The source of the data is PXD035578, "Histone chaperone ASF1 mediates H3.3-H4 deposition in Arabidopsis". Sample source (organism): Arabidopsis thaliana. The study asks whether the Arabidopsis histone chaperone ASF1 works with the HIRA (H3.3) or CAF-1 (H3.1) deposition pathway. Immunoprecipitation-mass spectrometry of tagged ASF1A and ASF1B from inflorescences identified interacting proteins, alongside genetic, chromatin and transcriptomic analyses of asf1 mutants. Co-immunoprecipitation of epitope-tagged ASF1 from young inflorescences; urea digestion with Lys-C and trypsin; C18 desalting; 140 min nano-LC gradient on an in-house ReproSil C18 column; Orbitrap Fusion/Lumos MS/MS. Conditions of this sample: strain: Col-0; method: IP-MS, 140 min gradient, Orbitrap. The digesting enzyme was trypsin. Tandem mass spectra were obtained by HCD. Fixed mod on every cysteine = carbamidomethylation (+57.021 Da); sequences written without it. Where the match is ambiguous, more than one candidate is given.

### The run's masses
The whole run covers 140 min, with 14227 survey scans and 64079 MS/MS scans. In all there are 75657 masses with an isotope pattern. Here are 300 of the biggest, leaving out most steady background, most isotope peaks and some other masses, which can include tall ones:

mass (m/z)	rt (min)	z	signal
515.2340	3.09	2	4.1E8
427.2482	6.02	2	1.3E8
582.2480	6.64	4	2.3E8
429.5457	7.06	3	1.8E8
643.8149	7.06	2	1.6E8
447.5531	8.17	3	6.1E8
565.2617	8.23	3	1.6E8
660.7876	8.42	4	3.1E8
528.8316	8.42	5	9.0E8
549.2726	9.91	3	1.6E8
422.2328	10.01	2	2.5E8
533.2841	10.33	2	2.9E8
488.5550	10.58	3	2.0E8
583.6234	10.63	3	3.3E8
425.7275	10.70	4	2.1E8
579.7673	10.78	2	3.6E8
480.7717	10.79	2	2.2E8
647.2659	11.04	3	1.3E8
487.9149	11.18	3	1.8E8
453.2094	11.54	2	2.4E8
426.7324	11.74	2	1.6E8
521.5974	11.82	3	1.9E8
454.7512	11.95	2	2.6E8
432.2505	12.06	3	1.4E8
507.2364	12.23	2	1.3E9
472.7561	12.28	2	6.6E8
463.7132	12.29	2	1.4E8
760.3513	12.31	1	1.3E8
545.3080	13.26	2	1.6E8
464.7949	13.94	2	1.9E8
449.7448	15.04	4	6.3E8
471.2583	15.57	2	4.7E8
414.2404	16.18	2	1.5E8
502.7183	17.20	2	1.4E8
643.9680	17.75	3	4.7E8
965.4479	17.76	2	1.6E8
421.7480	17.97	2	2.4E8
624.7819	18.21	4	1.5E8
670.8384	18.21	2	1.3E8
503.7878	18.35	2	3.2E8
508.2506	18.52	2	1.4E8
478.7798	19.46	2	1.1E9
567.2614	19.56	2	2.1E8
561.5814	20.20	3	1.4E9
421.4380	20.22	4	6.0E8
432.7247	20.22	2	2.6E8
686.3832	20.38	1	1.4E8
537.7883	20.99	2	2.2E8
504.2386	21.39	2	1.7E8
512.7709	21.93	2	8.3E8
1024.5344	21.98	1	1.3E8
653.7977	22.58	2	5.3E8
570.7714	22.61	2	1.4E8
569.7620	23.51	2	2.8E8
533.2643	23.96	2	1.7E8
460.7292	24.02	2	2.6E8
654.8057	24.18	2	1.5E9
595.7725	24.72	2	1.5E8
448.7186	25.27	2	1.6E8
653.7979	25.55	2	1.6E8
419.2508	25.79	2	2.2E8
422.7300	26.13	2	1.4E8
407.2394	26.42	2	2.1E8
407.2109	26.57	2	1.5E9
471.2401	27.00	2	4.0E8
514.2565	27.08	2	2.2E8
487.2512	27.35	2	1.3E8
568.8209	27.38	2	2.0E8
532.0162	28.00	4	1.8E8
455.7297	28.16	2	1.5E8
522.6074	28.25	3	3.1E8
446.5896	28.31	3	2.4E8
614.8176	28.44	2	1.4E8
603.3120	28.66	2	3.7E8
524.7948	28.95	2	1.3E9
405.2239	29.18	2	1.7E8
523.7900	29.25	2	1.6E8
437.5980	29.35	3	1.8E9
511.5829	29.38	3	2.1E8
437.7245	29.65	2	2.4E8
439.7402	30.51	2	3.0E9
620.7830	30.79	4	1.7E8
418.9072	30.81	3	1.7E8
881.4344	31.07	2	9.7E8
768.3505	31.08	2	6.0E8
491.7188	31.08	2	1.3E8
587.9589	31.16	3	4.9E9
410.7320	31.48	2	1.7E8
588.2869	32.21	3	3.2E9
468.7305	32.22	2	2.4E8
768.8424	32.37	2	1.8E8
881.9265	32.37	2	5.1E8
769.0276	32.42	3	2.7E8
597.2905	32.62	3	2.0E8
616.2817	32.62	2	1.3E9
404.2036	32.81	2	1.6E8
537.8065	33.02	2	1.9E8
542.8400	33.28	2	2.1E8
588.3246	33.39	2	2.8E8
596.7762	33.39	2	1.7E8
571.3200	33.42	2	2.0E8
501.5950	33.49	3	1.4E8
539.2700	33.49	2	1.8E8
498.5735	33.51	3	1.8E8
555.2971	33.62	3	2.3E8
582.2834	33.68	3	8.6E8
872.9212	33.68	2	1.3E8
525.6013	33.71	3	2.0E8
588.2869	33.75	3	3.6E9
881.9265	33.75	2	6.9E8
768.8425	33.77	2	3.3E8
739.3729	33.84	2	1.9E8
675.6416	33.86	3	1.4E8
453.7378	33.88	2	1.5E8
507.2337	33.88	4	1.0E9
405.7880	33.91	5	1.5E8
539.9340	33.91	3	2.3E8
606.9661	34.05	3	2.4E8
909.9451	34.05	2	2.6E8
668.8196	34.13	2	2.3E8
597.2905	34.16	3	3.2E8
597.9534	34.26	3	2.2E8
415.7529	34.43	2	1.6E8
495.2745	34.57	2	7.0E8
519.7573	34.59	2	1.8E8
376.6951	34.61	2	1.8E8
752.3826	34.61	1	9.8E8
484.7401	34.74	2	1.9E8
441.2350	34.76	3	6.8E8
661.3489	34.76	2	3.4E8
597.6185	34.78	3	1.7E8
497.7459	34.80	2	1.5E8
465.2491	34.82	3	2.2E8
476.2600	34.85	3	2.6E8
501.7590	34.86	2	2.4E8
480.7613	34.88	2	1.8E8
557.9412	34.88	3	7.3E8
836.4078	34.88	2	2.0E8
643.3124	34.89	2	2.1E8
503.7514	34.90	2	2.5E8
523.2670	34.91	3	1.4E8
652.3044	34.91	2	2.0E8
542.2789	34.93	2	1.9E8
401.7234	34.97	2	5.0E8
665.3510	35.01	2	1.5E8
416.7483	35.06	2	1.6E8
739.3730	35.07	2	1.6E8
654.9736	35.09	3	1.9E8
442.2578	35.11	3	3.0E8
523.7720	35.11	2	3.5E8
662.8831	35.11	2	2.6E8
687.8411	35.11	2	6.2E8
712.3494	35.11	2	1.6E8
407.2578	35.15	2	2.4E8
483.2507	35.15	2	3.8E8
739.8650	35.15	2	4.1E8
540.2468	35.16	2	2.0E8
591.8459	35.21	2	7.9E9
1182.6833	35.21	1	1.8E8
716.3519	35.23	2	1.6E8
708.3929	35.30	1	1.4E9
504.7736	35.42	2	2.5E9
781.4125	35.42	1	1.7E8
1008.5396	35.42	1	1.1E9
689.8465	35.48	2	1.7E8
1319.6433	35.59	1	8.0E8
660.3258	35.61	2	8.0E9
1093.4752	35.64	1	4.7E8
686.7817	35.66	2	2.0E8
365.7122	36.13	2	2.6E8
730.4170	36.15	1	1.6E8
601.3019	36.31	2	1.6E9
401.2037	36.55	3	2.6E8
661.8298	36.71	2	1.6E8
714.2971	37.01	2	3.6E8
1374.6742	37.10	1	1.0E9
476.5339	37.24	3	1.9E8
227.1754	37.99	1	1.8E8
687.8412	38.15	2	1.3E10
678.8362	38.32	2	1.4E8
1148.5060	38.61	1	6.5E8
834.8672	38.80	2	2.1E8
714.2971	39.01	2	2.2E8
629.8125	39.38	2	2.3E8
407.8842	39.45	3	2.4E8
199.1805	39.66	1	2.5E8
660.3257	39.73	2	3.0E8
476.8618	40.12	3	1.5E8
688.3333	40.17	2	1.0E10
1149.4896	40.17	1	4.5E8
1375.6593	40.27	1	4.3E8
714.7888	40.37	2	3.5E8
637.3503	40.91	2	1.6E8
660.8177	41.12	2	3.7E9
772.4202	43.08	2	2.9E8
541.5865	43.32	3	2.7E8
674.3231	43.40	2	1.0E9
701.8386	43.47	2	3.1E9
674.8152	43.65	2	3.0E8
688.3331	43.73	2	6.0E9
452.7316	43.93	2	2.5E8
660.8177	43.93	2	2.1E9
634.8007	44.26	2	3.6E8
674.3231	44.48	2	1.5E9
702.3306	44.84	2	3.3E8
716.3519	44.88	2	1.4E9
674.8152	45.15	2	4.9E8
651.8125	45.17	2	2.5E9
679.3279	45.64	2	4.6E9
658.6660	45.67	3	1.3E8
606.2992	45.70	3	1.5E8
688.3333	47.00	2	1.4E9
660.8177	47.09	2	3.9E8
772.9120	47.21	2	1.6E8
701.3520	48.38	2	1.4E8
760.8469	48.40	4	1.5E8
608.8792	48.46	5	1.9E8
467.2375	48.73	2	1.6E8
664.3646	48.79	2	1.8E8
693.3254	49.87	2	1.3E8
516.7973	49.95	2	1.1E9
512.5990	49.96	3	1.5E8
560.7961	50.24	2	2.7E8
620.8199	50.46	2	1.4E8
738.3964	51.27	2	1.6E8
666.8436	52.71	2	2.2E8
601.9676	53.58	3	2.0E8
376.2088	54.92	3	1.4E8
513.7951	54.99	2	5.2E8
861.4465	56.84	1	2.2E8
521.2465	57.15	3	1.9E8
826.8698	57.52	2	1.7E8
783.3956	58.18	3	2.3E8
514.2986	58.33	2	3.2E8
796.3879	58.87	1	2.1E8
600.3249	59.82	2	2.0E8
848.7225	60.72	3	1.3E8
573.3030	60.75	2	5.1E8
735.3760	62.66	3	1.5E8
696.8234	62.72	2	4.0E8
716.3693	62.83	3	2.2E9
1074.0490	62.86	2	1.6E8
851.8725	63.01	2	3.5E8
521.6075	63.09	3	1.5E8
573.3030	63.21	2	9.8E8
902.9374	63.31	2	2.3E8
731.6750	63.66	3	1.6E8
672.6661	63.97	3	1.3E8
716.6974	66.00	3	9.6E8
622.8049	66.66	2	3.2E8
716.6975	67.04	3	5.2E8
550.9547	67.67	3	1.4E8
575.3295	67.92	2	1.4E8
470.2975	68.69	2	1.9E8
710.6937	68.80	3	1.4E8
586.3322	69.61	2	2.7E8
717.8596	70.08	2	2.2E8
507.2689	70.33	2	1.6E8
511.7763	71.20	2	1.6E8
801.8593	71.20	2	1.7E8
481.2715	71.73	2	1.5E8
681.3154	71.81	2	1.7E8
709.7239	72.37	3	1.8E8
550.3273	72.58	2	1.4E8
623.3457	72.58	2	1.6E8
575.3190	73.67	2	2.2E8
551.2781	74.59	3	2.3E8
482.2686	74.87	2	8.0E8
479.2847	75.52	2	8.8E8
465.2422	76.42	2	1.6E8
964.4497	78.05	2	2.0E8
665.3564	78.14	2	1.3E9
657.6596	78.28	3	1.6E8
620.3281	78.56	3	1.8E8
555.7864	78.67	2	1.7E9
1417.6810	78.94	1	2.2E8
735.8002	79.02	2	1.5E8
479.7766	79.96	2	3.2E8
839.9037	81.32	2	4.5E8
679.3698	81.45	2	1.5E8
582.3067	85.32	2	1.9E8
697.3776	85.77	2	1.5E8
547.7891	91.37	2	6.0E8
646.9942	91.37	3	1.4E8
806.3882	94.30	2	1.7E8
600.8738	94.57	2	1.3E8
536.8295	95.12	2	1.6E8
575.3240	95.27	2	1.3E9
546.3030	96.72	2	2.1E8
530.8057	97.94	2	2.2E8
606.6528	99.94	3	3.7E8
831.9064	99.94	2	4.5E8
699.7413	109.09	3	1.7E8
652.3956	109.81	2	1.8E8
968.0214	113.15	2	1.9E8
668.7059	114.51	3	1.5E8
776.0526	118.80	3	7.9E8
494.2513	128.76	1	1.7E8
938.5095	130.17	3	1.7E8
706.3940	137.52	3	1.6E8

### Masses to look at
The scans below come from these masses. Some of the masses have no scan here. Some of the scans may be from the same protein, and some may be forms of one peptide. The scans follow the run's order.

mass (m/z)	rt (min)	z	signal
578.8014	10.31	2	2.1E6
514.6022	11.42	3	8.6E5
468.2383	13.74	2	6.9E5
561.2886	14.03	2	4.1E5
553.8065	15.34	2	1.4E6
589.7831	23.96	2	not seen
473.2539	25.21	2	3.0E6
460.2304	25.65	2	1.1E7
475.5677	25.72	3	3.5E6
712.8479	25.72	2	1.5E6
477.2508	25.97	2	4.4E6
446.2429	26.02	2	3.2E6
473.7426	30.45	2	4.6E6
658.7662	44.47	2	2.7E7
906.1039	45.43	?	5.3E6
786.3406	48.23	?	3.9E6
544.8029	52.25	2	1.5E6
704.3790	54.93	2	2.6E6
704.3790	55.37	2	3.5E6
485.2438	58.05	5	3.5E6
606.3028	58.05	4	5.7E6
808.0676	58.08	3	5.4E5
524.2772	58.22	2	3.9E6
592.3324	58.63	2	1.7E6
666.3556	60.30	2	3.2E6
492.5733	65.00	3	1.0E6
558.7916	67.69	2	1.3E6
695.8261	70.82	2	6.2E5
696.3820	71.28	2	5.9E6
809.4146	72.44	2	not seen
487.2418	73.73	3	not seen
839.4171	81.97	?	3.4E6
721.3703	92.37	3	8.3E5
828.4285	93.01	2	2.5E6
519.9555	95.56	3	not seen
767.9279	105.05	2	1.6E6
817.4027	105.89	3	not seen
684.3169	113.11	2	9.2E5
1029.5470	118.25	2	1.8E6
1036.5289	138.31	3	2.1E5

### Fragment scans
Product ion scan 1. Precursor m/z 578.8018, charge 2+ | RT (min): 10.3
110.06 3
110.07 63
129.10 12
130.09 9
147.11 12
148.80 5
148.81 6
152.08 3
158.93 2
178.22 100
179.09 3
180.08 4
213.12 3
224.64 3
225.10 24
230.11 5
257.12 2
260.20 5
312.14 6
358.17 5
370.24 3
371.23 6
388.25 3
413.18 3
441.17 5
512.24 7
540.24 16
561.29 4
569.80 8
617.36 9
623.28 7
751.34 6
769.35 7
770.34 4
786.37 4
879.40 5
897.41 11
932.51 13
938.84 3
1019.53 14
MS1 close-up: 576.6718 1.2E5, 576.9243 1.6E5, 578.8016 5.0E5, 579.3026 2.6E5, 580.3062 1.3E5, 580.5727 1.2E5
Fragment assignments: y1 +K (147.11); y2 +I (260.20); y3 +Q (388.25); y5 +TQ (617.36); y8 +SEV (932.51); y9 +S (1019.53); b2 +HS (225.10); b4 +SE (441.17); b5 +V (540.24); b7 +TQ (769.35); b8 +Q (897.41); y1-H2O (129.10); y1-NH3 (130.09); y3-H2O (370.24); y3-NH3 (371.23); b6-H2O (623.28); b6-H2O++ (312.14); b7-H2O (751.34); b8-H2O (879.40); prec-H2O++ (569.80); internal TQ (230.11); internal QQ (257.12); internal TQQ (358.17); immonium H (110.07)
Shortlist:
1. HSSEVTQQIK (prob. 0.99)
Protein: FACT complex subunit SPT16 (SPT16, O82491)

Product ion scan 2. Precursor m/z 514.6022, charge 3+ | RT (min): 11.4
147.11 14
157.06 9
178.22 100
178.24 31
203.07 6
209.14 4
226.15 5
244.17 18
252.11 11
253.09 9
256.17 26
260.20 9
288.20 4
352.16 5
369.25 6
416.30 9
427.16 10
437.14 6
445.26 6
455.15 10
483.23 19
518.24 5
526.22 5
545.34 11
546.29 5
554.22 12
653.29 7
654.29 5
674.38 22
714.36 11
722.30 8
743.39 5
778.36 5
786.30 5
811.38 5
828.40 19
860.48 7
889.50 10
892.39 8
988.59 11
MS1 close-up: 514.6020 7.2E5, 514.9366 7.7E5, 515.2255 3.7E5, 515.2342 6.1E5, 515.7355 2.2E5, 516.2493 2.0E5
Fragment assignments: y1 +K (147.11); y3 +LR (416.30); y4 +E (545.34); y5 +E (674.38); y7 +SK (889.50); y7++ (445.26); y8 +V (988.59); b2 +SD (203.07); b4 +DH (455.15); b5 +V (554.22); b6 +V (653.29); b4-H2O (437.14); b7-H2O (722.30); a4 (427.16); a5 (526.22); internal DHV (352.16)
Shortlist:
1. SDDHVVSKEELRK (prob. 0.99)
Protein: FACT complex subunit SPT16 (SPT16, O82491)

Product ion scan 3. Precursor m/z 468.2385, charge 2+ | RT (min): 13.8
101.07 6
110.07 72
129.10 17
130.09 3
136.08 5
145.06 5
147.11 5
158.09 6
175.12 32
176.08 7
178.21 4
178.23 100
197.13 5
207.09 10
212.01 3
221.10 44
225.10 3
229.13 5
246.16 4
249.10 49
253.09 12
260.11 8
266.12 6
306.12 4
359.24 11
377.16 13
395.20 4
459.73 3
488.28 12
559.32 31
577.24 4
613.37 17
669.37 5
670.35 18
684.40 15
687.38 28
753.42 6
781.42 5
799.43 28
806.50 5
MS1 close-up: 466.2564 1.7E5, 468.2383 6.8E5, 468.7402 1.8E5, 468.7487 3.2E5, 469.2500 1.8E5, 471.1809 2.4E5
Fragment assignments: y1 +R (175.12); y2 +A (246.16); y3 +L (359.24); y4 +E (488.28); y5 +A (559.32); y6 +Q (687.38); b2 +(pyro)-QH (249.10); b3 +Q (377.16); b5 +AE (577.24); y1-NH3 (158.09); y2-NH3 (229.13); y6-H2O (669.37); y6-NH3 (670.35); a2 (221.10); prec-NH3++ (459.73); internal HQ (266.12); immonium Q (101.07); immonium H (110.07)
Shortlist:
1. (pyro)-QHQAELAR (prob. 0.99)
Protein: FACT complex subunit SPT16 (SPT16, O82491)

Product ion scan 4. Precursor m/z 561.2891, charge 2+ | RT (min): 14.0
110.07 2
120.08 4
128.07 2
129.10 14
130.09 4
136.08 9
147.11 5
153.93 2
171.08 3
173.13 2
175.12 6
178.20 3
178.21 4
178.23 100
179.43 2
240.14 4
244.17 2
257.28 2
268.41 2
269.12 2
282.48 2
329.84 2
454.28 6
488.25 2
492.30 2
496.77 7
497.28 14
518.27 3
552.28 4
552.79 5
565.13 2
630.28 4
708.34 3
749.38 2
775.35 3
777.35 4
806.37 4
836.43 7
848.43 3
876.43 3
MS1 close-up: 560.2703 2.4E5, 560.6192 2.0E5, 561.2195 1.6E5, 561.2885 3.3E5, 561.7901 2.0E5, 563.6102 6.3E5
Fragment assignments: y1 +R (175.12); y4 +FVA (492.30); y7 +SEQ (836.43); y8++ +R (496.77); b5 (630.28); b6 +F (777.35); b7 +V (876.43); y8-NH3++ (488.25); b2-NH3 (269.12); a7 (848.43); prec-H2O++ (552.28); immonium F (120.08); prec-H2O++ isotope (552.79)
Shortlist:
1. ERSEQFVAR (prob. 0.99)
Protein: Uncharacterized protein At2g37660, chloroplastic (At2g37660, O80934)

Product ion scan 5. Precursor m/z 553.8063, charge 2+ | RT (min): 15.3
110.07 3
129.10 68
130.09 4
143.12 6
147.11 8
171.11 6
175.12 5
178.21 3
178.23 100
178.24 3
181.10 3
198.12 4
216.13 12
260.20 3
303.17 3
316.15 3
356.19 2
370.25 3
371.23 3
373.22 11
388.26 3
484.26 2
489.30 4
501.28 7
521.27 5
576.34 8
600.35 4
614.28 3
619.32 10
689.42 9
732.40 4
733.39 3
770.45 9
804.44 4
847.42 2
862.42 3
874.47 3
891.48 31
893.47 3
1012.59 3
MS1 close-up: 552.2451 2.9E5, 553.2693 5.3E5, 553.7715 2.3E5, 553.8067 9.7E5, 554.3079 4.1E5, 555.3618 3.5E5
Fragment assignments: y1 +K (147.11); y2 +L (260.20); y3 +Q (388.26); y4 +T (489.30); y5 +S (576.34); y6 +L (689.42); y7 +D (804.44); y8 +S (891.48); b2 +SK (216.13); b3 +S (303.17); b8 (847.42); y1-H2O (129.10); y1-NH3 (130.09); y3-H2O (370.25); y3-NH3 (371.23); y9-H2O++ (501.28); b2-H2O (198.12); internal SDL (316.15)
Shortlist:
1. SKSDLSTQLK (prob. 0.99)
Protein: Large ribosomal subunit protein uL29x (RPL35C, Q9M3D2)

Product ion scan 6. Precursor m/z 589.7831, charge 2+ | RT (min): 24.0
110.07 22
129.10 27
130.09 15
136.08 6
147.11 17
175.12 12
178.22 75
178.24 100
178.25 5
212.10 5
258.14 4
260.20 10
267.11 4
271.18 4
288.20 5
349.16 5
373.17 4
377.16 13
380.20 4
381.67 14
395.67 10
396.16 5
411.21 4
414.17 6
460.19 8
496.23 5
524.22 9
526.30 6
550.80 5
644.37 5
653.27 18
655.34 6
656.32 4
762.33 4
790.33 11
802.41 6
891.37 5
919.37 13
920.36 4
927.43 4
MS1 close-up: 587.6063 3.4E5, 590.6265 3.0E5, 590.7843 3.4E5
Fragment assignments: y1 +K (147.11); y2 +L (260.20); y4 +HE (526.30); y5 +E (655.34); y6 +F (802.41); b3 +(pyro)-QQH (377.16); b4 +F (524.22); b5 +E (653.27); b6 +H (790.33); b6++ (395.67); b7 +E (919.37); b7++ (460.19); y1-H2O (129.10); y1-NH3 (130.09); a2 (212.10); a3 (349.16); a4 (496.23); a6 (762.33); a7 (891.37); internal HFE (414.17); immonium H (110.07)
Shortlist:
1. (pyro)-QQHFEHELK (prob. 0.99)
Protein: Uncharacterized protein At1g63310 (At1g63310, Q9C8T5)

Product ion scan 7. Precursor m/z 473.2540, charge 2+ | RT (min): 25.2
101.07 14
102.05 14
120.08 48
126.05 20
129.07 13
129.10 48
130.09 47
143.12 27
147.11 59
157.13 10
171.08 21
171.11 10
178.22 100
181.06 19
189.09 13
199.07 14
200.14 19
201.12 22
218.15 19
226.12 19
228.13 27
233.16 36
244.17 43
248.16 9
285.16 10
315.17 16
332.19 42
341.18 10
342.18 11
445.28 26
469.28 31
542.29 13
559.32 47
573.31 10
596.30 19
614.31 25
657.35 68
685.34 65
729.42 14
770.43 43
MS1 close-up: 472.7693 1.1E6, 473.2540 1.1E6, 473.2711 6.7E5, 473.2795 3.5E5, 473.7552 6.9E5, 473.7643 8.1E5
Fragment assignments: y1 +K (147.11); y2 +A (218.15); y3 +N (332.19); y4 +I (445.28); y5 +N (559.32); y7 +GL (729.42); b6 (614.31); y1-H2O (129.10); y1-NH3 (130.09); y2-H2O (200.14); y2-NH3 (201.12); y3-NH3 (315.17); y5-NH3 (542.29); b2-H2O (199.07); a1 (102.05); a2 (189.09); internal GLN (285.16); internal NIN (342.18)
Shortlist:
1. ESGLNINAK (prob. 0.99)
Protein: FACT complex subunit SPT16 (SPT16, O82491)

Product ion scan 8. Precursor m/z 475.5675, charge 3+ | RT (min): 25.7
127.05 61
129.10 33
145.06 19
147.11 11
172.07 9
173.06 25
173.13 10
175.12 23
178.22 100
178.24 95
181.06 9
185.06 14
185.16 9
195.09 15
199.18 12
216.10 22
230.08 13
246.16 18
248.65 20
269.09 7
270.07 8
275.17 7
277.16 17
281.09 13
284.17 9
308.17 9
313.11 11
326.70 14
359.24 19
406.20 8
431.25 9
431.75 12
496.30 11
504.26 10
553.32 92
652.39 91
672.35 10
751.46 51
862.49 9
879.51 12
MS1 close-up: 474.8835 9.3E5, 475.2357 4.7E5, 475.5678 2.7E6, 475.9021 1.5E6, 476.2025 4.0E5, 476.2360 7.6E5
Fragment assignments: y1 +R (175.12); y2 +A (246.16); y3 +I (359.24); y4 +H (496.30); y4++ (248.65); y5 +G (553.32); y5++ (277.16); y6 +V (652.39); y6++ (326.70); y7 +V (751.46); y8 +Q (879.51); b2 +GD (173.06); b3 +G (230.08); y8-NH3 (862.49); y8-NH3++ (431.75); a2 (145.06); internal GN (172.07); internal GH (195.09); internal SQ (216.10); internal GHI (308.17)
Shortlist:
1. GDGNDSQVVGHIAR (prob. 0.99)
Protein: FACT complex subunit SPT16 (SPT16, O82491)

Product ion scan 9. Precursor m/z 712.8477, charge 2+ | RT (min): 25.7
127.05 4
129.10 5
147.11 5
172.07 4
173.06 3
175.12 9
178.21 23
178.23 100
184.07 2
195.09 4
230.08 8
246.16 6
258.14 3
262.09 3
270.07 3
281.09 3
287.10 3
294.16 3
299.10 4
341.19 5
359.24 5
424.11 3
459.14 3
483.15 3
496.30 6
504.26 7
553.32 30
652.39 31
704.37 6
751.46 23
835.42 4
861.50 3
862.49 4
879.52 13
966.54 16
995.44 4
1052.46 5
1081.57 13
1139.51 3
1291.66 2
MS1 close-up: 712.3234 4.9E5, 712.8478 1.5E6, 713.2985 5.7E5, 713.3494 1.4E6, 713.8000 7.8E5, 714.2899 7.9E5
The same neutral mass as scan 8, at another charge and at about the same time. The peaks in common include that scan's y1, y2, y3, y4, y5, y6, y7 and y8.
Fragment assignments: y1 +R (175.12); y2 +A (246.16); y3 +I (359.24); y4 +H (496.30); y5 +G (553.32); y6 +V (652.39); y7 +V (751.46); y8 +Q (879.52); y9 +S (966.54); y10 +D (1081.57); b2 +GD (173.06); b3 +G (230.08); b5 +ND (459.14); y8-NH3 (862.49); internal GN (172.07); internal GH (195.09); internal VGH (294.16)
Shortlist:
1. GDGNDSQVVGHIAR (prob. 0.99)
Protein: FACT complex subunit SPT16 (SPT16, O82491)
Apparently also in the isolation window: NDGSGCMSIYGHK (2+), giving y1 (147.11); b3 (287.10); y3 (341.19); y4 (504.26); y6 (704.37); y7 (835.42); y8 (995.44)

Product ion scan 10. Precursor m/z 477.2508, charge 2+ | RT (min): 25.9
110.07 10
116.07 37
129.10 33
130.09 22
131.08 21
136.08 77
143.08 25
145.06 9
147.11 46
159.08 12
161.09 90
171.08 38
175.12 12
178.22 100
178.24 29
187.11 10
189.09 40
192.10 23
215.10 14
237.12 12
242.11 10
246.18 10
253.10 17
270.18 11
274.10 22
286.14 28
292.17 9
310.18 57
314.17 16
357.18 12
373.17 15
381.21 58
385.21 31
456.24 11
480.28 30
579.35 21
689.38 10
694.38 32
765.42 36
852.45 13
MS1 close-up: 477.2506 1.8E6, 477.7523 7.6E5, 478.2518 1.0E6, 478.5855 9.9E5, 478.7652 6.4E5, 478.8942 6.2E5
Fragment assignments: y1 +K (147.11); y2 +Y (310.18); y3 +A (381.21); y4 +V (480.28); y5 +V (579.35); y6 +D (694.38); y7 +A (765.42); y8 +S (852.45); b2 +TS (189.09); y1-H2O (129.10); y1-NH3 (130.09); y2-H2O (292.17); b2-H2O (171.08); b3-H2O (242.11); a2 (161.09); internal SA-CO (131.08); internal SA (159.08); internal DV-CO (187.11); internal DV (215.10); internal VVA (270.18); internal SAD (274.10); internal ADV (286.14); internal DVV (314.17); internal SADV (373.17); internal ADVV (385.21); immonium Y (136.08)
Shortlist:
1. TSADVVAYK (prob. 0.99)
Protein: FACT complex subunit SPT16 (SPT16, O82491)

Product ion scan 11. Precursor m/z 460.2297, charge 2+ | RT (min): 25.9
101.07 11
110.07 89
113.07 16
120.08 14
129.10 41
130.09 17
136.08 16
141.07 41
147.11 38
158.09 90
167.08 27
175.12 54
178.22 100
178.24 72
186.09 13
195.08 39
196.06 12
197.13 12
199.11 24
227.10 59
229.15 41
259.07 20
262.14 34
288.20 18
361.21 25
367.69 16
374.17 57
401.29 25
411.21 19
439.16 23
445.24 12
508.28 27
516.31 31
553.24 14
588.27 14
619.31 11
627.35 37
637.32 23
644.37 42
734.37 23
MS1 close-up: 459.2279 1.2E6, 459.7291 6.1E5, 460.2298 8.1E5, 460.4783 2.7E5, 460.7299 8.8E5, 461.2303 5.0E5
Fragment assignments: y1 +K (147.11); y2 +D (262.14); y3 +V (361.21); y4 +F (508.28); y5 +E (637.32); y6 +P (734.37); y6++ (367.69); b2 +NA (186.09); y1-H2O (129.10); y1-NH3 (130.09); y5-H2O (619.31); a2 (158.09); internal PEF (374.17); internal PEFVD (588.27); immonium F (120.08)
Shortlist:
1. NAPEFVDK (prob. 0.99)
Protein: FACT complex subunit SPT16 (SPT16, O82491)

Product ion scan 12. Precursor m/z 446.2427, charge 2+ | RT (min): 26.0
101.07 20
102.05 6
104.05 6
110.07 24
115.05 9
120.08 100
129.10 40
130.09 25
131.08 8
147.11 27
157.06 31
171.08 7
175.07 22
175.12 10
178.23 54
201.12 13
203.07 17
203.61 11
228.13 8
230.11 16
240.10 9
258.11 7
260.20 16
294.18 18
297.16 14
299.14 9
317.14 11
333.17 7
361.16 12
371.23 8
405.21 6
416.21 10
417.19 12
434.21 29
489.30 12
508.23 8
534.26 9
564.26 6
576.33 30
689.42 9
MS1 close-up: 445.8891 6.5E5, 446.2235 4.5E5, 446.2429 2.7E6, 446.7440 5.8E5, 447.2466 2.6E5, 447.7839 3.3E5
Relative to scan 5, the neutral mass is about 215.13 Da lighter. The peaks in common include that scan's y1, y2, y4, y5 and y6.
Fragment assignments: y1 +K (147.11); y2 +L (260.20); y4 +TQ (489.30); y5 +S (576.33); y6 +L (689.42); b2 +SD (203.07); y1-H2O (129.10); y1-NH3 (130.09); y3-NH3 (371.23); a2 (175.07); internal STQ-H2O (299.14); internal STQ (317.14); immonium Q (101.07)
Shortlist:
1. SDLSTQLK (prob. 0.99)
Protein: Large ribosomal subunit protein uL29x (RPL35C, Q9M3D2)

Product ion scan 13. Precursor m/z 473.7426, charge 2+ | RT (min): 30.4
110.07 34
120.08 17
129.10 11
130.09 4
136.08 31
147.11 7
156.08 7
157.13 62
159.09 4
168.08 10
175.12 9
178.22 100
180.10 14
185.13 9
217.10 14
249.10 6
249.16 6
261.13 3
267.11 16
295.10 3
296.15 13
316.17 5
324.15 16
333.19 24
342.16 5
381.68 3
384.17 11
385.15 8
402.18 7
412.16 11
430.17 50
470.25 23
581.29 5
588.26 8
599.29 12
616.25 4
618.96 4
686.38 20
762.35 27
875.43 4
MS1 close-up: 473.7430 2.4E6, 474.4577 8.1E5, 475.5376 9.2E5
Fragment assignments: y1 +K (147.11); y2 +W (333.19); y3 +H (470.25); y4 +E (599.29); y5 +Y (762.35); y5++ (381.68); y6 +L (875.43); b2 +AL (185.13); y1-H2O (129.10); y1-NH3 (130.09); y2-NH3 (316.17); a2 (157.13); internal EH-H2O (249.10); internal EH (267.11); internal HW-CO (296.15); internal HW (324.15); internal YEH-H2O (412.16); internal YEH (430.17); internal YEHW (616.25); immonium H (110.07); immonium Y (136.08); immonium W (159.09)
Shortlist:
1. ALYEHWK (prob. 0.99)
Protein: FACT complex subunit SPT16 (SPT16, O82491)

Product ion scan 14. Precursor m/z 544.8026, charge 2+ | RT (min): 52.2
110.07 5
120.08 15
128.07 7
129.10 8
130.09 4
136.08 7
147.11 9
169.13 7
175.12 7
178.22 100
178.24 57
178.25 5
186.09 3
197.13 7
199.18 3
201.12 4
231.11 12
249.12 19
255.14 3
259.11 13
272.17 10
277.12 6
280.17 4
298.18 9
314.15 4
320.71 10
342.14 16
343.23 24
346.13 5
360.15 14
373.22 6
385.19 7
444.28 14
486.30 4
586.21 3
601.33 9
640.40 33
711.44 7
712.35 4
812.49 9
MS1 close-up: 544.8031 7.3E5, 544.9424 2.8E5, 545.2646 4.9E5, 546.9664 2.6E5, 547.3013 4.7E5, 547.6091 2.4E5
Fragment assignments: y1 +K (147.11); y3 +PV (343.23); y4 +T (444.28); y6 +PV (640.40); y6++ (320.71); y7 +A (711.44); y8 +T (812.49); b2 +EF (277.12); y1-H2O (129.10); y1-NH3 (130.09); b2-H2O (259.11); b3-H2O (360.15); a2 (249.12); internal PVT-H2O (280.17); internal PVT (298.18); immonium F (120.08)
Shortlist:
1. EFTAPVTPVK (prob. 0.99)
Protein: Patellin-1 (PATL1, Q56WK6)

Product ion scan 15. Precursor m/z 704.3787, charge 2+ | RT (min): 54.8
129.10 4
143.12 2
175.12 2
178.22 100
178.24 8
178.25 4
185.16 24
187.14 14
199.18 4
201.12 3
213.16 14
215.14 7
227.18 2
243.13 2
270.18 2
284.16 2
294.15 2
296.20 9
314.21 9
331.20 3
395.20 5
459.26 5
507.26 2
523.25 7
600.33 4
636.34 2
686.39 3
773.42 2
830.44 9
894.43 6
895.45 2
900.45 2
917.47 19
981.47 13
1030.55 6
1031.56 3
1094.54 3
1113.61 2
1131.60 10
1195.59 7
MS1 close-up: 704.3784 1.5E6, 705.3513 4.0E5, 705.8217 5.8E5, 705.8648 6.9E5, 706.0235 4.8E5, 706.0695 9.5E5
Fragment assignments: y2 +M(ox)K (294.15); y3 +T (395.20); y5 +GA (523.25); y6 +L (636.34); y9 +GSN (894.43); y10 +S (981.47); y12 +TL (1195.59); b2 +VI (213.16); b3 +T (314.21); y1-H2O (129.10); y3-CH4SO (331.20); y5-CH4SO (459.26); y7-CH4SO (686.39); y8-CH4SO (773.42); y9-CH4SO (830.44); y10-CH4SO (917.47); y11-CH4SO (1030.55); y12-CH4SO (1131.60); b3-H2O (296.20); a2 (185.16)
Shortlist:
1. VITLSGSNLGATM(ox)K (prob. 0.99)
Protein: Uncharacterized protein At1g63310 (At1g63310, Q9C8T5)

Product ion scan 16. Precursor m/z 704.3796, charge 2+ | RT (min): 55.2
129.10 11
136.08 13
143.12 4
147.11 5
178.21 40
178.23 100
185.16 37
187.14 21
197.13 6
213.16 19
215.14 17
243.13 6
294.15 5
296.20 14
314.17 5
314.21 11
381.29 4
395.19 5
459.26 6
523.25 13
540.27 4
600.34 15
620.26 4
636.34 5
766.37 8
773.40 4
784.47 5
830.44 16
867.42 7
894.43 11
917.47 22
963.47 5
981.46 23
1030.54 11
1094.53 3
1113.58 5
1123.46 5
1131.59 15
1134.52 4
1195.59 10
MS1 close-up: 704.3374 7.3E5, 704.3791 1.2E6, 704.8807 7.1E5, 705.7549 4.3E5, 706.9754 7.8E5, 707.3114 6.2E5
The same precursor as scan 15 and at about the same time. The peaks in common include that scan's b3, y2, y3, y5, y6, y9, y10 and y12.
Fragment assignments: y1 +K (147.11); y2 +M(ox) (294.15); y3 +T (395.19); y5 +GA (523.25); y6 +L (636.34); y9 +GSN (894.43); y10 +S (981.46); y12 +TL (1195.59); b2 +VI (213.16); b3 +T (314.21); y1-H2O (129.10); y5-CH4SO (459.26); y9-CH4SO (830.44); y10-CH4SO (917.47); y10-H2O (963.47); y12-CH4SO (1131.59); b3-H2O (296.20); a2 (185.16)
Shortlist:
1. VITLSGSNLGATM(ox)K (prob. 0.99)
Protein: Uncharacterized protein At1g63310 (At1g63310, Q9C8T5)

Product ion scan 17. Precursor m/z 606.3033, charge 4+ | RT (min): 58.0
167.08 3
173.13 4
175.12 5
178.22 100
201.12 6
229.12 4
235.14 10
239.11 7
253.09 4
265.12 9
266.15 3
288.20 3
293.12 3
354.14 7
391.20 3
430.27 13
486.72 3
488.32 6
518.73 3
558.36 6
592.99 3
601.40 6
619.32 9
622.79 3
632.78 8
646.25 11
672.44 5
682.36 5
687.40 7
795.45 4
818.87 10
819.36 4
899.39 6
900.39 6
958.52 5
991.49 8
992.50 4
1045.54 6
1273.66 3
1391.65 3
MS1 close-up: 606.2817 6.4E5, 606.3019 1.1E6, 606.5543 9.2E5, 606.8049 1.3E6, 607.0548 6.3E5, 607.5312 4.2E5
Fragment assignments: y4 (430.27); y5 +K (558.36); y6 +E (687.40); y9 +GDV (958.52); y10 +S (1045.54); y12 +DI (1273.66); y17+++ (592.99); b2 +YE (293.12); b5 +THD (646.25); b8 +PGV (899.39); b9++ +H (518.73); b11++ +LD (632.78); b15++ (818.87); a2 (265.12); internal THD (354.14); internal PGVHLD (619.32); b8 isotope (900.39)
Shortlist:
1. YETHDPGVHLDISGDVEKPSVK (prob. 0.99)
Protein: Uncharacterized protein At1g63310 (At1g63310, Q9C8T5)

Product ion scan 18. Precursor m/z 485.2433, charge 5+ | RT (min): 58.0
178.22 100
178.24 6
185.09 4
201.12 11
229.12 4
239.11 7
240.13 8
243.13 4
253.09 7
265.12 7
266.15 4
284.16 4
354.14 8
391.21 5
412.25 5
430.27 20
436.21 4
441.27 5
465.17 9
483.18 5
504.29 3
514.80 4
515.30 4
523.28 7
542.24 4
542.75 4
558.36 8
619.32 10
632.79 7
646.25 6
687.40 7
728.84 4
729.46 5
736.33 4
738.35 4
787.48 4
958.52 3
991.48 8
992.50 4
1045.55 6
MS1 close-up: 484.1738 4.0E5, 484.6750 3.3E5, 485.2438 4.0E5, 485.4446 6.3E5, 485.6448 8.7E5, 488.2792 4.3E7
The same neutral mass as scan 17, in a different charge state and at about the same time. The peaks in common include scan 17's b5, b11++, y4, y5, y6, y9 and y10.
Fragment assignments: y4 (430.27); y5 +K (558.36); y6 +E (687.40); y9 +GDV (958.52); y10 +S (1045.55); y10++ (523.28); b5 (646.25); b11++ (632.79); y4-H2O (412.25); a2 (265.12); internal PSV-H2O (266.15); internal PSV (284.16); internal THD (354.14); internal PGVH (391.21); internal ETHD (483.18); internal PGVHL (504.29); internal PGVHLD (619.32)
Shortlist:
1. YETHDPGVHLDISGDVEKPSVK (prob. 0.90)
Protein: Uncharacterized protein At1g63310 (At1g63310, Q9C8T5)

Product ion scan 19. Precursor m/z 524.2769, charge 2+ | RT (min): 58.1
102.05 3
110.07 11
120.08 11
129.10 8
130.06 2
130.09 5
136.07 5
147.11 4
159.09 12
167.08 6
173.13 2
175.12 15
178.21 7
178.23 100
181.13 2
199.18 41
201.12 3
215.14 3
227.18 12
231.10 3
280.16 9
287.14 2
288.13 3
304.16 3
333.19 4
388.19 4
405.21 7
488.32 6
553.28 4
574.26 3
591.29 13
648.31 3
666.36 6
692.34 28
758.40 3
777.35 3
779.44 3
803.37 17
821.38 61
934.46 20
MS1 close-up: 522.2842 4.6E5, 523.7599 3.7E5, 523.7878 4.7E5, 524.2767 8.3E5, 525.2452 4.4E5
Fragment assignments: y1 +R (175.12); y2 +E (304.16); y3 +T (405.21); y4 +W (591.29); y5 +T (692.34); y6 +E (821.38); y7 +L (934.46); b2 +LL (227.18); y2-NH3 (287.14); y3-NH3 (388.19); y4-NH3 (574.26); y6-H2O (803.37); a2 (199.18); internal ET (231.10); internal TW (288.13); immonium E (102.05); immonium W (159.09)
Shortlist:
1. LLETWTER (prob. 0.99)
Protein: FACT complex subunit SPT16 (SPT16, O82491)

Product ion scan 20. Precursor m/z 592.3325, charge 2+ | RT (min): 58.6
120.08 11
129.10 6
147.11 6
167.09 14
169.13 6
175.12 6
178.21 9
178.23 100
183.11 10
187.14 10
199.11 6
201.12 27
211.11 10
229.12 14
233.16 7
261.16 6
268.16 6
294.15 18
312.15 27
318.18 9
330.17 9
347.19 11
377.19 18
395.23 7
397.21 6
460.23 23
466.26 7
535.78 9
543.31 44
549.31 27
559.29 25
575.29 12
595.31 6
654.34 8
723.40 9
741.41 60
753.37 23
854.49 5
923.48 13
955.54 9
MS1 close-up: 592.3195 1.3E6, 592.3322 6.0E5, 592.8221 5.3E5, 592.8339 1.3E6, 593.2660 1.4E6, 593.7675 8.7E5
Fragment assignments: y1 +K (147.11); y3 +AE (347.19); y5 +PV (543.31); y7 +PT (741.41); y8 +I (854.49); y9 +T (955.54); b2 +EV (229.12); b3 +T (330.17); y1-H2O (129.10); y7-H2O (723.40); b2-H2O (211.11); b3-H2O (312.15); a2 (201.12); internal PVA (268.16); internal PTPV (395.23); internal PVAE (397.21); internal PTPVA (466.26); internal PTPVAE (595.31)
Shortlist:
1. EVTIPTPVAEK (prob. 0.99)
Protein: Patellin-1 (PATL1, Q56WK6)

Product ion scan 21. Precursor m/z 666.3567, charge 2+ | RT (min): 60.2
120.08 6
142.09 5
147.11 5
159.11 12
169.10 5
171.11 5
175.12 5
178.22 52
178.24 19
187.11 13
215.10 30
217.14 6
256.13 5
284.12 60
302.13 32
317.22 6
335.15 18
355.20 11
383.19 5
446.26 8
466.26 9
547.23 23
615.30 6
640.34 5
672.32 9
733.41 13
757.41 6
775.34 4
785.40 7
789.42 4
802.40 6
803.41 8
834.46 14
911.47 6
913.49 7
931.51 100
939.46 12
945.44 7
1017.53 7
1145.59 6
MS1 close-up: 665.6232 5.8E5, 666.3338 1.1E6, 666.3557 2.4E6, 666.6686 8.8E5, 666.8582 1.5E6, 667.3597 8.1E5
Fragment assignments: y1 +K (147.11); y3 +GI (317.22); y4 +E (446.26); y7 +SSL (733.41); y8 +T (834.46); y9 +P (931.51); y9++ (466.26); b2 +VD (215.10); b3 +S (302.13); y9-H2O (913.49); b3-H2O (284.12); b4-H2O (383.19); a2 (187.11); internal PTSSLE (615.30)
Shortlist:
1. VDSVPTSSLEGIK (prob. 0.99)
Protein: FACT complex subunit SPT16 (SPT16, O82491)
Apparently also in the isolation window: IGRPTDNGQIGIIDPDCR (3+), giving b2 (171.11); y1 (175.12); y2 (335.15); y4 (547.23); b6 (640.34); y6 (775.34); b9 (939.46)

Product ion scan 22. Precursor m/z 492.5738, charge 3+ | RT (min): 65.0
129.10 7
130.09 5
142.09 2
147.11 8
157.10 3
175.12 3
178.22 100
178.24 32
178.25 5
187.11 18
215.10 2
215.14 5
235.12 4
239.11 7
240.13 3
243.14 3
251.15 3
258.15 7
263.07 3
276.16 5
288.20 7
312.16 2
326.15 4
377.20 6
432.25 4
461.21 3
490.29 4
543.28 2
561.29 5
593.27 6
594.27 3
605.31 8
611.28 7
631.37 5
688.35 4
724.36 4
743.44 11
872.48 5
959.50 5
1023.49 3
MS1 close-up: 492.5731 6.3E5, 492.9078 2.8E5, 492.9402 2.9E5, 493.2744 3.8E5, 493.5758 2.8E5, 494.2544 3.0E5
Fragment assignments: y1 +K (147.11); y2 +E (276.16); y3 +T (377.20); y4 +L (490.29); y5 +D (605.31); b2 +DV (215.10); b6 (611.28); b7 +L (724.36); y1-H2O (129.10); y1-NH3 (130.09); y2-H2O (258.15); y6-CH4SO (688.35); y8-CH4SO (872.48); y9-CH4SO (959.50); b6-H2O (593.27); a2 (187.11); internal THS (326.15)
Shortlist:
1. DVTHSALM(ox)DLTEK (prob. 0.99)
Protein: FACT complex subunit SPT16 (SPT16, O82491)

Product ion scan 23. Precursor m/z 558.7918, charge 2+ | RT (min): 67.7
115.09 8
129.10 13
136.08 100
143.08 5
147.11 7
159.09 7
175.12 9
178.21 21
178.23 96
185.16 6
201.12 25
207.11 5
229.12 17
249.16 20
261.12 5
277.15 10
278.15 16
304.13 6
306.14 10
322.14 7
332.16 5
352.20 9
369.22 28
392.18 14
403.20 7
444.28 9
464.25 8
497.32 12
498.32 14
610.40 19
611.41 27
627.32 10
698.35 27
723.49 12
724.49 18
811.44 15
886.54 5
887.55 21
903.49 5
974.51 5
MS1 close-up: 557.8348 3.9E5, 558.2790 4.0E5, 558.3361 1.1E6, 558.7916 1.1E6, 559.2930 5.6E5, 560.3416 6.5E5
Fragment assignments: y1 +K (147.11); y2 +M (278.15); y4 +SV (464.25); y5 +Y (627.32); y6 +A (698.35); y7 +L (811.44); b2 +AA (143.08); b3 +Y (306.14); y1-H2O (129.10); a2 (115.09); internal AYS-H2O (304.13); internal AYS (322.14); immonium Y (136.08)
Shortlist:
1. AAYLAYSVMK (prob. 0.99)
Protein: FACT complex subunit SPT16 (SPT16, O82491)
Apparently also in the isolation window: DIYLLKPPR (2+), giving y1 (175.12); b2 (229.12); y3 (369.22); b3 (392.18); y4 (497.32); y5 (610.40); y6 (723.49)

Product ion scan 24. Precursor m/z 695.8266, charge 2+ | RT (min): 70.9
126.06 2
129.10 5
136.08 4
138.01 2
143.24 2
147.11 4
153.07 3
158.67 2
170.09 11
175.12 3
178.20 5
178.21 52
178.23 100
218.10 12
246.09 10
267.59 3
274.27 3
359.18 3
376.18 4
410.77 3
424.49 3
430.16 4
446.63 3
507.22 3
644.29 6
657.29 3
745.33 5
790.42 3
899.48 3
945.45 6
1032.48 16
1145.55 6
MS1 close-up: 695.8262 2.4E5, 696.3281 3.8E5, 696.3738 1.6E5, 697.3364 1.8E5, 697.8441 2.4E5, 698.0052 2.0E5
Fragment assignments: y1 +K (147.11); y4 +GGD (376.18); y5 +M (507.22); y6 +H (644.29); y7 +T (745.33); y9 +SL (945.45); y10 +S (1032.48); y11 +I (1145.55); b2 +NM (246.09); b3 +I (359.18); y1-H2O (129.10); a2 (218.10)
Shortlist:
1. NMISSLTHMGGDK (prob. 0.99)
Protein: Uncharacterized protein At1g63310 (At1g63310, Q9C8T5)

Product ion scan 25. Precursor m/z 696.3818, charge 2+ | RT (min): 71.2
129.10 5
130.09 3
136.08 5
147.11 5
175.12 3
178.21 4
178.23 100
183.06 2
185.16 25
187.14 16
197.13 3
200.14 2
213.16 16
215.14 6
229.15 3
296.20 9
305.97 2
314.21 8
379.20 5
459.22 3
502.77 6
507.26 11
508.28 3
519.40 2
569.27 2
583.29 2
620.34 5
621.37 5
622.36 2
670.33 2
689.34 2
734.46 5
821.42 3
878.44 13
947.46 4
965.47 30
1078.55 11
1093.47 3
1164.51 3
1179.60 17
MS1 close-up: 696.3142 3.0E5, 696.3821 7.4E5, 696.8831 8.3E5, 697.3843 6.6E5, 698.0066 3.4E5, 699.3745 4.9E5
Compared with scan 15, this peptide measures about 15.99 Da lighter. The peaks in common include that scan's b2 and b3. Moved by the same mass: that scan's y3 to 379.20, y5 to 507.26, y6 to 620.34, y9 to 878.44, y10 to 965.47.
Fragment assignments: y1 +K (147.11); y3 +TM (379.20); y5 +GA (507.26); y6 +L (620.34); y8 +SN (821.42); y9 +G (878.44); y10 +S (965.47); y11 +L (1078.55); y12 +T (1179.60); b2 +VI (213.16); b3 +T (314.21); y1-H2O (129.10); y1-NH3 (130.09); y10-H2O (947.46); b3-H2O (296.20); a2 (185.16); internal IT-CO (187.14); internal IT-H2O (197.13); internal IT (215.14)
Shortlist:
1. VITLSGSNLGATMK (prob. 0.99)
Protein: Uncharacterized protein At1g63310 (At1g63310, Q9C8T5)

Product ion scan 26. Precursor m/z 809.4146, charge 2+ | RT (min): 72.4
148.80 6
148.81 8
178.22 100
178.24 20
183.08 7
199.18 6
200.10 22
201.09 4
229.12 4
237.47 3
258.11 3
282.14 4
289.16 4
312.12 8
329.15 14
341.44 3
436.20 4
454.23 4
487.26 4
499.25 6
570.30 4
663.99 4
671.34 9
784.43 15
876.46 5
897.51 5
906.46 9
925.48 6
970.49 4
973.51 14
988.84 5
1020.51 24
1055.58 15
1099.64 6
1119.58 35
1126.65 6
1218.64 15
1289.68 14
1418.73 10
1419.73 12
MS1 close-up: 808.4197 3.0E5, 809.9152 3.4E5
Fragment assignments: y8 (906.46); y9 +N (1020.51); y10 +V (1119.58); y11 +V (1218.64); y12 +A (1289.68); y13 +E (1418.73); b2 +AQ (200.10); b3 +E (329.15); b5 +AV (499.25); b9 (925.48); b2-NH3 (183.08); b3-NH3 (312.12); y13 isotope (1419.73)
Shortlist:
1. AQEAVVNGRPFSETL (prob. 0.99)
Protein: ATP synthase gamma chain 1, chloroplastic (ATPC1, Q01908)

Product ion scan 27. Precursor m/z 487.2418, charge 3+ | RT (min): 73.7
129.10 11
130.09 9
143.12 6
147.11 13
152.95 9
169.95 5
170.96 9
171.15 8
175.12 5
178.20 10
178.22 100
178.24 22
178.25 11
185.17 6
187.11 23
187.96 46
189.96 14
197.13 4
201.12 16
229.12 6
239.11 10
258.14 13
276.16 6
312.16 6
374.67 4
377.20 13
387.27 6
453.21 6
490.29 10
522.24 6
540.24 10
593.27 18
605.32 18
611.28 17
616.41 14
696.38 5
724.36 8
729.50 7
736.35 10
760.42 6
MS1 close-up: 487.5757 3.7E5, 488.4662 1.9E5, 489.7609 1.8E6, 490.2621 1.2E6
Against scan 22, this peptide measures about 16.00 Da lighter. Recurring here: that scan's b6, b7, y1, y2, y3, y4 and y5.
Fragment assignments: y1 +K (147.11); y2 +E (276.16); y3 +T (377.20); y4 +L (490.29); y5 +D (605.32); y6 +M (736.35); b4 (453.21); b5 +S (540.24); b6 +A (611.28); b7 +L (724.36); y1-H2O (129.10); y1-NH3 (130.09); y2-H2O (258.14); b5-H2O (522.24); b6-H2O (593.27); a2 (187.11)
Shortlist:
1. DVTHSALMDLTEK (prob. 0.99)
Protein: FACT complex subunit SPT16 (SPT16, O82491)

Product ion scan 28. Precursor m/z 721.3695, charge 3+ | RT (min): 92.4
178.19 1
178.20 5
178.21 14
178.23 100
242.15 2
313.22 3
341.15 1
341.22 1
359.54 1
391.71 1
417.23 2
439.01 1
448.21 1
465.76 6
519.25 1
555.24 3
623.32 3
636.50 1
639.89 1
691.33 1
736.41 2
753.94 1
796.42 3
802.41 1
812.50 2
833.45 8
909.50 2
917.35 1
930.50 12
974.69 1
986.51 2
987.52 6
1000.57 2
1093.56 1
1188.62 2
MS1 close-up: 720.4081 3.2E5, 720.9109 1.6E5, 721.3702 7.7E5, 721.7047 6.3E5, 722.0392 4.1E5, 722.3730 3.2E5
Fragment assignments: y6 (623.32); y8 +PI (833.45); y8++ (417.23); y9 +P (930.50); y9++ (465.76); y10 +Y (1093.56); b7 (796.42); b8 +I (909.50)
Shortlist:
1. LKPENVDICYPPIFQSGGK (prob. 0.90)
Protein: FACT complex subunit SPT16 (SPT16, O82491)

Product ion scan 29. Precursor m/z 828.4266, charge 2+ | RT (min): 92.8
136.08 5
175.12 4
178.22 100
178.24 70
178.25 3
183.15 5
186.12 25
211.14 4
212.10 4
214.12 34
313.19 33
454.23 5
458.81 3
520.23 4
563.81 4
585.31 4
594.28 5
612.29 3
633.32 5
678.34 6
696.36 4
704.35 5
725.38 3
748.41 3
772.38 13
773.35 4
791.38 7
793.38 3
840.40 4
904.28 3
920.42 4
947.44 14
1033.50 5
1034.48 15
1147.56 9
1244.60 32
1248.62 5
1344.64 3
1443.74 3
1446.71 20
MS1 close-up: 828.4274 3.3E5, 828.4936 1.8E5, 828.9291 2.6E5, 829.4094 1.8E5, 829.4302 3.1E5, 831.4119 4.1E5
Fragment assignments: y4 (520.23); y5 +I (633.32); y6 +A (704.35); y7 +S (791.38); y8 +E (920.42); y9 +L (1033.50); y10 +N (1147.56); y11 +P (1244.60); b2 +NV (214.12); b3 +V (313.19); y7-H2O (773.35); a2 (186.12); internal PNLE (454.23)
Shortlist:
1. NVVVPNLESAIDEEK (prob. 0.99)
Protein: FACT complex subunit SPT16 (SPT16, O82491)

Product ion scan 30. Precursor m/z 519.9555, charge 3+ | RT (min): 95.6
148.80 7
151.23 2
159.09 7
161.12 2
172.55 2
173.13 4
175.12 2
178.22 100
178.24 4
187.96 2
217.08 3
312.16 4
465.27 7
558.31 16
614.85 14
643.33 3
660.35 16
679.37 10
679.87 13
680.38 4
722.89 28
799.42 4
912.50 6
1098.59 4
Fragment assignments: y1 +R (175.12); y6 (660.35); y8++ +IR (465.27); y9++ +W (558.31); y10++ +L (614.85); y11++ +E (679.37); y12++ +S (722.89); y6-NH3 (643.33); y7-NH3 (799.42); y8-NH3 (912.50); y9-NH3 (1098.59); b3-H2O (312.16); a2 (173.13); internal SE (217.08); immonium W (159.09); y11++ isotope (679.87)
Shortlist:
1. LSELWIRPPFSGR (prob. 0.99)
Protein: FACT complex subunit SPT16 (SPT16, O82491)

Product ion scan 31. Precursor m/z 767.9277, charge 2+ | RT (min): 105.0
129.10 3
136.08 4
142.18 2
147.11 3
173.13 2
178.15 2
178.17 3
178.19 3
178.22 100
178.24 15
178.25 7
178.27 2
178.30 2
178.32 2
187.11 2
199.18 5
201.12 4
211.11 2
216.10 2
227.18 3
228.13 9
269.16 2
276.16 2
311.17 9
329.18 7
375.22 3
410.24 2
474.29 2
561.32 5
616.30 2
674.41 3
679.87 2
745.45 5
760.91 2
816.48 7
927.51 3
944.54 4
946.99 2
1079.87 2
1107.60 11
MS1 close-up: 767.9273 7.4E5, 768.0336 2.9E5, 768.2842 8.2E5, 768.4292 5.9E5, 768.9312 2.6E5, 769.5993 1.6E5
Fragment assignments: y1 +K (147.11); y2 +E (276.16); y3 +V (375.22); y4 +V (474.29); y5 +S (561.32); y6 +L (674.41); y7 +A (745.45); y8 +A (816.48); y9 +Q (944.54); y10 +Y (1107.60); b2 +IN (228.13); b3 +T (329.18); y1-H2O (129.10); y9-NH3 (927.51); b2-NH3 (211.11); b3-H2O (311.17); b4-H2O (410.24); immonium Y (136.08)
Shortlist:
1. INTVYQAALSVVEK (prob. 0.99)
Protein: FACT complex subunit SPT16 (SPT16, O82491)

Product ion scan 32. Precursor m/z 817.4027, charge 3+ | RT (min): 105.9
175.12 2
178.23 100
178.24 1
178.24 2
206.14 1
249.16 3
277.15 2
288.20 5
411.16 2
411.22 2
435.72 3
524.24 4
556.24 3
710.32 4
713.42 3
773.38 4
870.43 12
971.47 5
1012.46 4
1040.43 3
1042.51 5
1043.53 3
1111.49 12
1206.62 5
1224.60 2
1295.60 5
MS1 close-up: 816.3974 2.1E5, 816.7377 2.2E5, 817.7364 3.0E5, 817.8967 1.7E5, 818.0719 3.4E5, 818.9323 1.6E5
Fragment assignments: y1 +R (175.12); y2 +L (288.20); y7 (773.38); y8 +P (870.43); y8++ (435.72); y9 +T (971.47); y10 +A (1042.51); b4 (411.16); b5 +L (524.24); b6 +W (710.32); b10 (1040.43); b11 +A (1111.49); b11++ (556.24); b13 +LA (1295.60)
Shortlist:
1. HSADLWGSADALAIATPPASDDLR (prob. 0.99)
Protein: FACT complex subunit SPT16 (SPT16, O82491)

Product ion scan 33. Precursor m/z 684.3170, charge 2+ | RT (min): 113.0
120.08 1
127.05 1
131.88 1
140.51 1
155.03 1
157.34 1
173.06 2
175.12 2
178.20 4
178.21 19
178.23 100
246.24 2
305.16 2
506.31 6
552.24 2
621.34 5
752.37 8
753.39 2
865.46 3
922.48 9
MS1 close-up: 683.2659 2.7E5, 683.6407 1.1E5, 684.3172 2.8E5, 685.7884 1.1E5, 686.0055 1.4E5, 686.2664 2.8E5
Fragment assignments: y1 +R (175.12); y4 +AIF (506.31); y5 +D (621.34); y6 +M (752.37); y7 +L (865.46); y8 +G (922.48); b2 +GD (173.06); y2-NH3 (305.16); immonium F (120.08)
Shortlist:
1. GDDGTGLMDAIFR (prob. 0.99)
Protein: FACT complex subunit SPT16 (SPT16, O82491)

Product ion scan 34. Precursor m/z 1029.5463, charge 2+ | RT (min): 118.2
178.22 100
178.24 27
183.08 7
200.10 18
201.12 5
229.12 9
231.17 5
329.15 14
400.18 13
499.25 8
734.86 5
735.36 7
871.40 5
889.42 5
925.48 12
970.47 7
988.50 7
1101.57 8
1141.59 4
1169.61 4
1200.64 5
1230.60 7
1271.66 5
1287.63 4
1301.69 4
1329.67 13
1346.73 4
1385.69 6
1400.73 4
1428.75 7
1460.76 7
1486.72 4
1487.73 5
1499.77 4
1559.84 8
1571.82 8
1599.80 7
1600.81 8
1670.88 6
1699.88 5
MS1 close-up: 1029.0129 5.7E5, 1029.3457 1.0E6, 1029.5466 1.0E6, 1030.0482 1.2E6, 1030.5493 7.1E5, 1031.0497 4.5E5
Against scan 26, this peptide measures about 440.26 Da heavier. Recurring here: that scan's b2, b3, b5 and b9. Moved by the same mass: scan 26's y8 to 1346.73 (y12 here), y9 to 1460.76 (y13 here), y10 to 1559.84 (y14 here).
Fragment assignments: y2 +VL (231.17); y12 (1346.73); y13 +N (1460.76); y14 +V (1559.84); b2 +AQ (200.10); b3 +E (329.15); b4 +A (400.18); b5 +V (499.25); b9 (925.48); b11 +PF (1169.61); b13 +SE (1385.69); b14 +T (1486.72); b15 +L (1599.80); b2-NH3 (183.08); b14-H2O++ (734.86); b14-NH3++ (735.36); a15 (1571.82); b14 isotope (1487.73); b15 isotope (1600.81)
Shortlist:
1. AQEAVVNGRPFSETLVEVL (prob. 0.99)
Protein: ATP synthase gamma chain 1, chloroplastic (ATPC1, Q01908)

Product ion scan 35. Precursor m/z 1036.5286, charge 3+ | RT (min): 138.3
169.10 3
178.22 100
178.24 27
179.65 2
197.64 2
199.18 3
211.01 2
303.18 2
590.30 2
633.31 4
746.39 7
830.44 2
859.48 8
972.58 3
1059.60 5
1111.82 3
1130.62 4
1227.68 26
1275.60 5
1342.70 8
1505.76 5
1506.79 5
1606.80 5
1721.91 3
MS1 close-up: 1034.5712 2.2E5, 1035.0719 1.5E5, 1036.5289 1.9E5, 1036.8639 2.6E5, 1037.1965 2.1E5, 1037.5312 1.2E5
Fragment assignments: y3 +GAR (303.18); y6 +CAV (633.31); y7 +I (746.39); y8 +I (859.48); y9 +I (972.58); y10 +S (1059.60); y11 +A (1130.62); y12 +P (1227.68); y13 +D (1342.70); y14 +Y (1505.76); y15 +T (1606.80); b8 (830.44); b12 (1275.60)
Shortlist:
1. FDLKPSAASNDELLTYDPASIIICAVGAR (prob. 0.90)
Protein: FACT complex subunit SPT16 (SPT16, O82491)

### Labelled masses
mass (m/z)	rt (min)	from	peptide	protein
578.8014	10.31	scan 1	HSSEVTQQIK	SPT16
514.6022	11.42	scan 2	SDDHVVSKEELRK	SPT16
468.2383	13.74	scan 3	(pyro)-QHQAELAR	SPT16
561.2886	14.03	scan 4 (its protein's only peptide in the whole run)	ERSEQFVAR	At2g37660 (rests on one peptide)
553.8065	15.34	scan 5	SKSDLSTQLK	RPL35C
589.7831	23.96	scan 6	(pyro)-QQHFEHELK	Uncharacterized protein At1g63310 (Q9C8T5)
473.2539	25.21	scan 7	ESGLNINAK	SPT16
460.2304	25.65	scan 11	NAPEFVDK	SPT16
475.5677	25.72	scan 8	GDGNDSQVVGHIAR	SPT16
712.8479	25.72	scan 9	GDGNDSQVVGHIAR	SPT16
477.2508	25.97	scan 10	TSADVVAYK	SPT16
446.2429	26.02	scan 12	SDLSTQLK	RPL35C
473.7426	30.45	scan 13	ALYEHWK	SPT16
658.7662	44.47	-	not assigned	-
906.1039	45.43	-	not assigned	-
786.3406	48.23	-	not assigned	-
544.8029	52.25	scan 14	EFTAPVTPVK	PATL1
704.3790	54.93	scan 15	VITLSGSNLGATM(ox)K	Uncharacterized protein At1g63310 (Q9C8T5)
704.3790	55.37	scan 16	VITLSGSNLGATM(ox)K	Uncharacterized protein At1g63310 (Q9C8T5)
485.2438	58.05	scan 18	YETHDPGVHLDISGDVEKPSVK	Uncharacterized protein At1g63310 (Q9C8T5)
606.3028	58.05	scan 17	YETHDPGVHLDISGDVEKPSVK	Uncharacterized protein At1g63310 (Q9C8T5)
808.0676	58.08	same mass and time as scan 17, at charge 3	YETHDPGVHLDISGDVEKPSVK	Uncharacterized protein At1g63310 (Q9C8T5)
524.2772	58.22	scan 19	LLETWTER	SPT16
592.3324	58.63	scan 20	EVTIPTPVAEK	PATL1
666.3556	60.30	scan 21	VDSVPTSSLEGIK	SPT16
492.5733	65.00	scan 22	DVTHSALM(ox)DLTEK	SPT16
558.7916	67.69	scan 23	AAYLAYSVMK	SPT16
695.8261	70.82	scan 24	NMISSLTHMGGDK	Uncharacterized protein At1g63310 (Q9C8T5)
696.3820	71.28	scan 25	VITLSGSNLGATMK	Uncharacterized protein At1g63310 (Q9C8T5)
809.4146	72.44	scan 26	AQEAVVNGRPFSETL	ATPC1
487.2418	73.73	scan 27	DVTHSALMDLTEK	SPT16
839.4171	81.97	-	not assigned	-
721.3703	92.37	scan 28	LKPENVDICYPPIFQSGGK	SPT16
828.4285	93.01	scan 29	NVVVPNLESAIDEEK	SPT16
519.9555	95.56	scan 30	LSELWIRPPFSGR	SPT16
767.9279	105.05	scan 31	INTVYQAALSVVEK	SPT16
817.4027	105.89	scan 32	HSADLWGSADALAIATPPASDDLR	SPT16
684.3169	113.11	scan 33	GDDGTGLMDAIFR	SPT16
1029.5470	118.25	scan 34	AQEAVVNGRPFSETLVEVL	ATPC1
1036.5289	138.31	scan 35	FDLKPSAASNDELLTYDPASIIICAVGAR	SPT16

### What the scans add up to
- Scans 1, 2, 3, 7, 8, 9, 10, 11, 13, 19, 21, 22, 23, 27, 28, 29, 30, 31, 32, 33 and 35: 19 peptides of FACT complex subunit SPT16 (SPT16, O82491). These scans cover residues 37-43, 45-68, 131-143, 151-164, 171-178, 211-248, 260-307, 351-372, 387-395, 489-509, 535-543, 634-643, 680-692 and 898-910 of its 1074 residues.
- Scans 5 and 12: 2 peptides of Large ribosomal subunit protein uL29x (RPL35C, Q9M3D2). These scans cover residues 13-22 of its 123 residues.
- Scans 6, 15, 16, 17, 18, 24 and 25: 4 peptides of Uncharacterized protein At1g63310 (At1g63310, Q9C8T5). These scans cover residues 16-37, 52-65 and 107-128 of its 154 residues.
- Scans 14 and 20: 2 peptides of Patellin-1 (PATL1, Q56WK6). These scans cover residues 27-37 and 112-121 of its 573 residues.
- Scans 26 and 34: 2 peptides of ATP synthase gamma chain 1, chloroplastic (ATPC1, Q01908). These scans cover residues 84-102 of its 373 residues.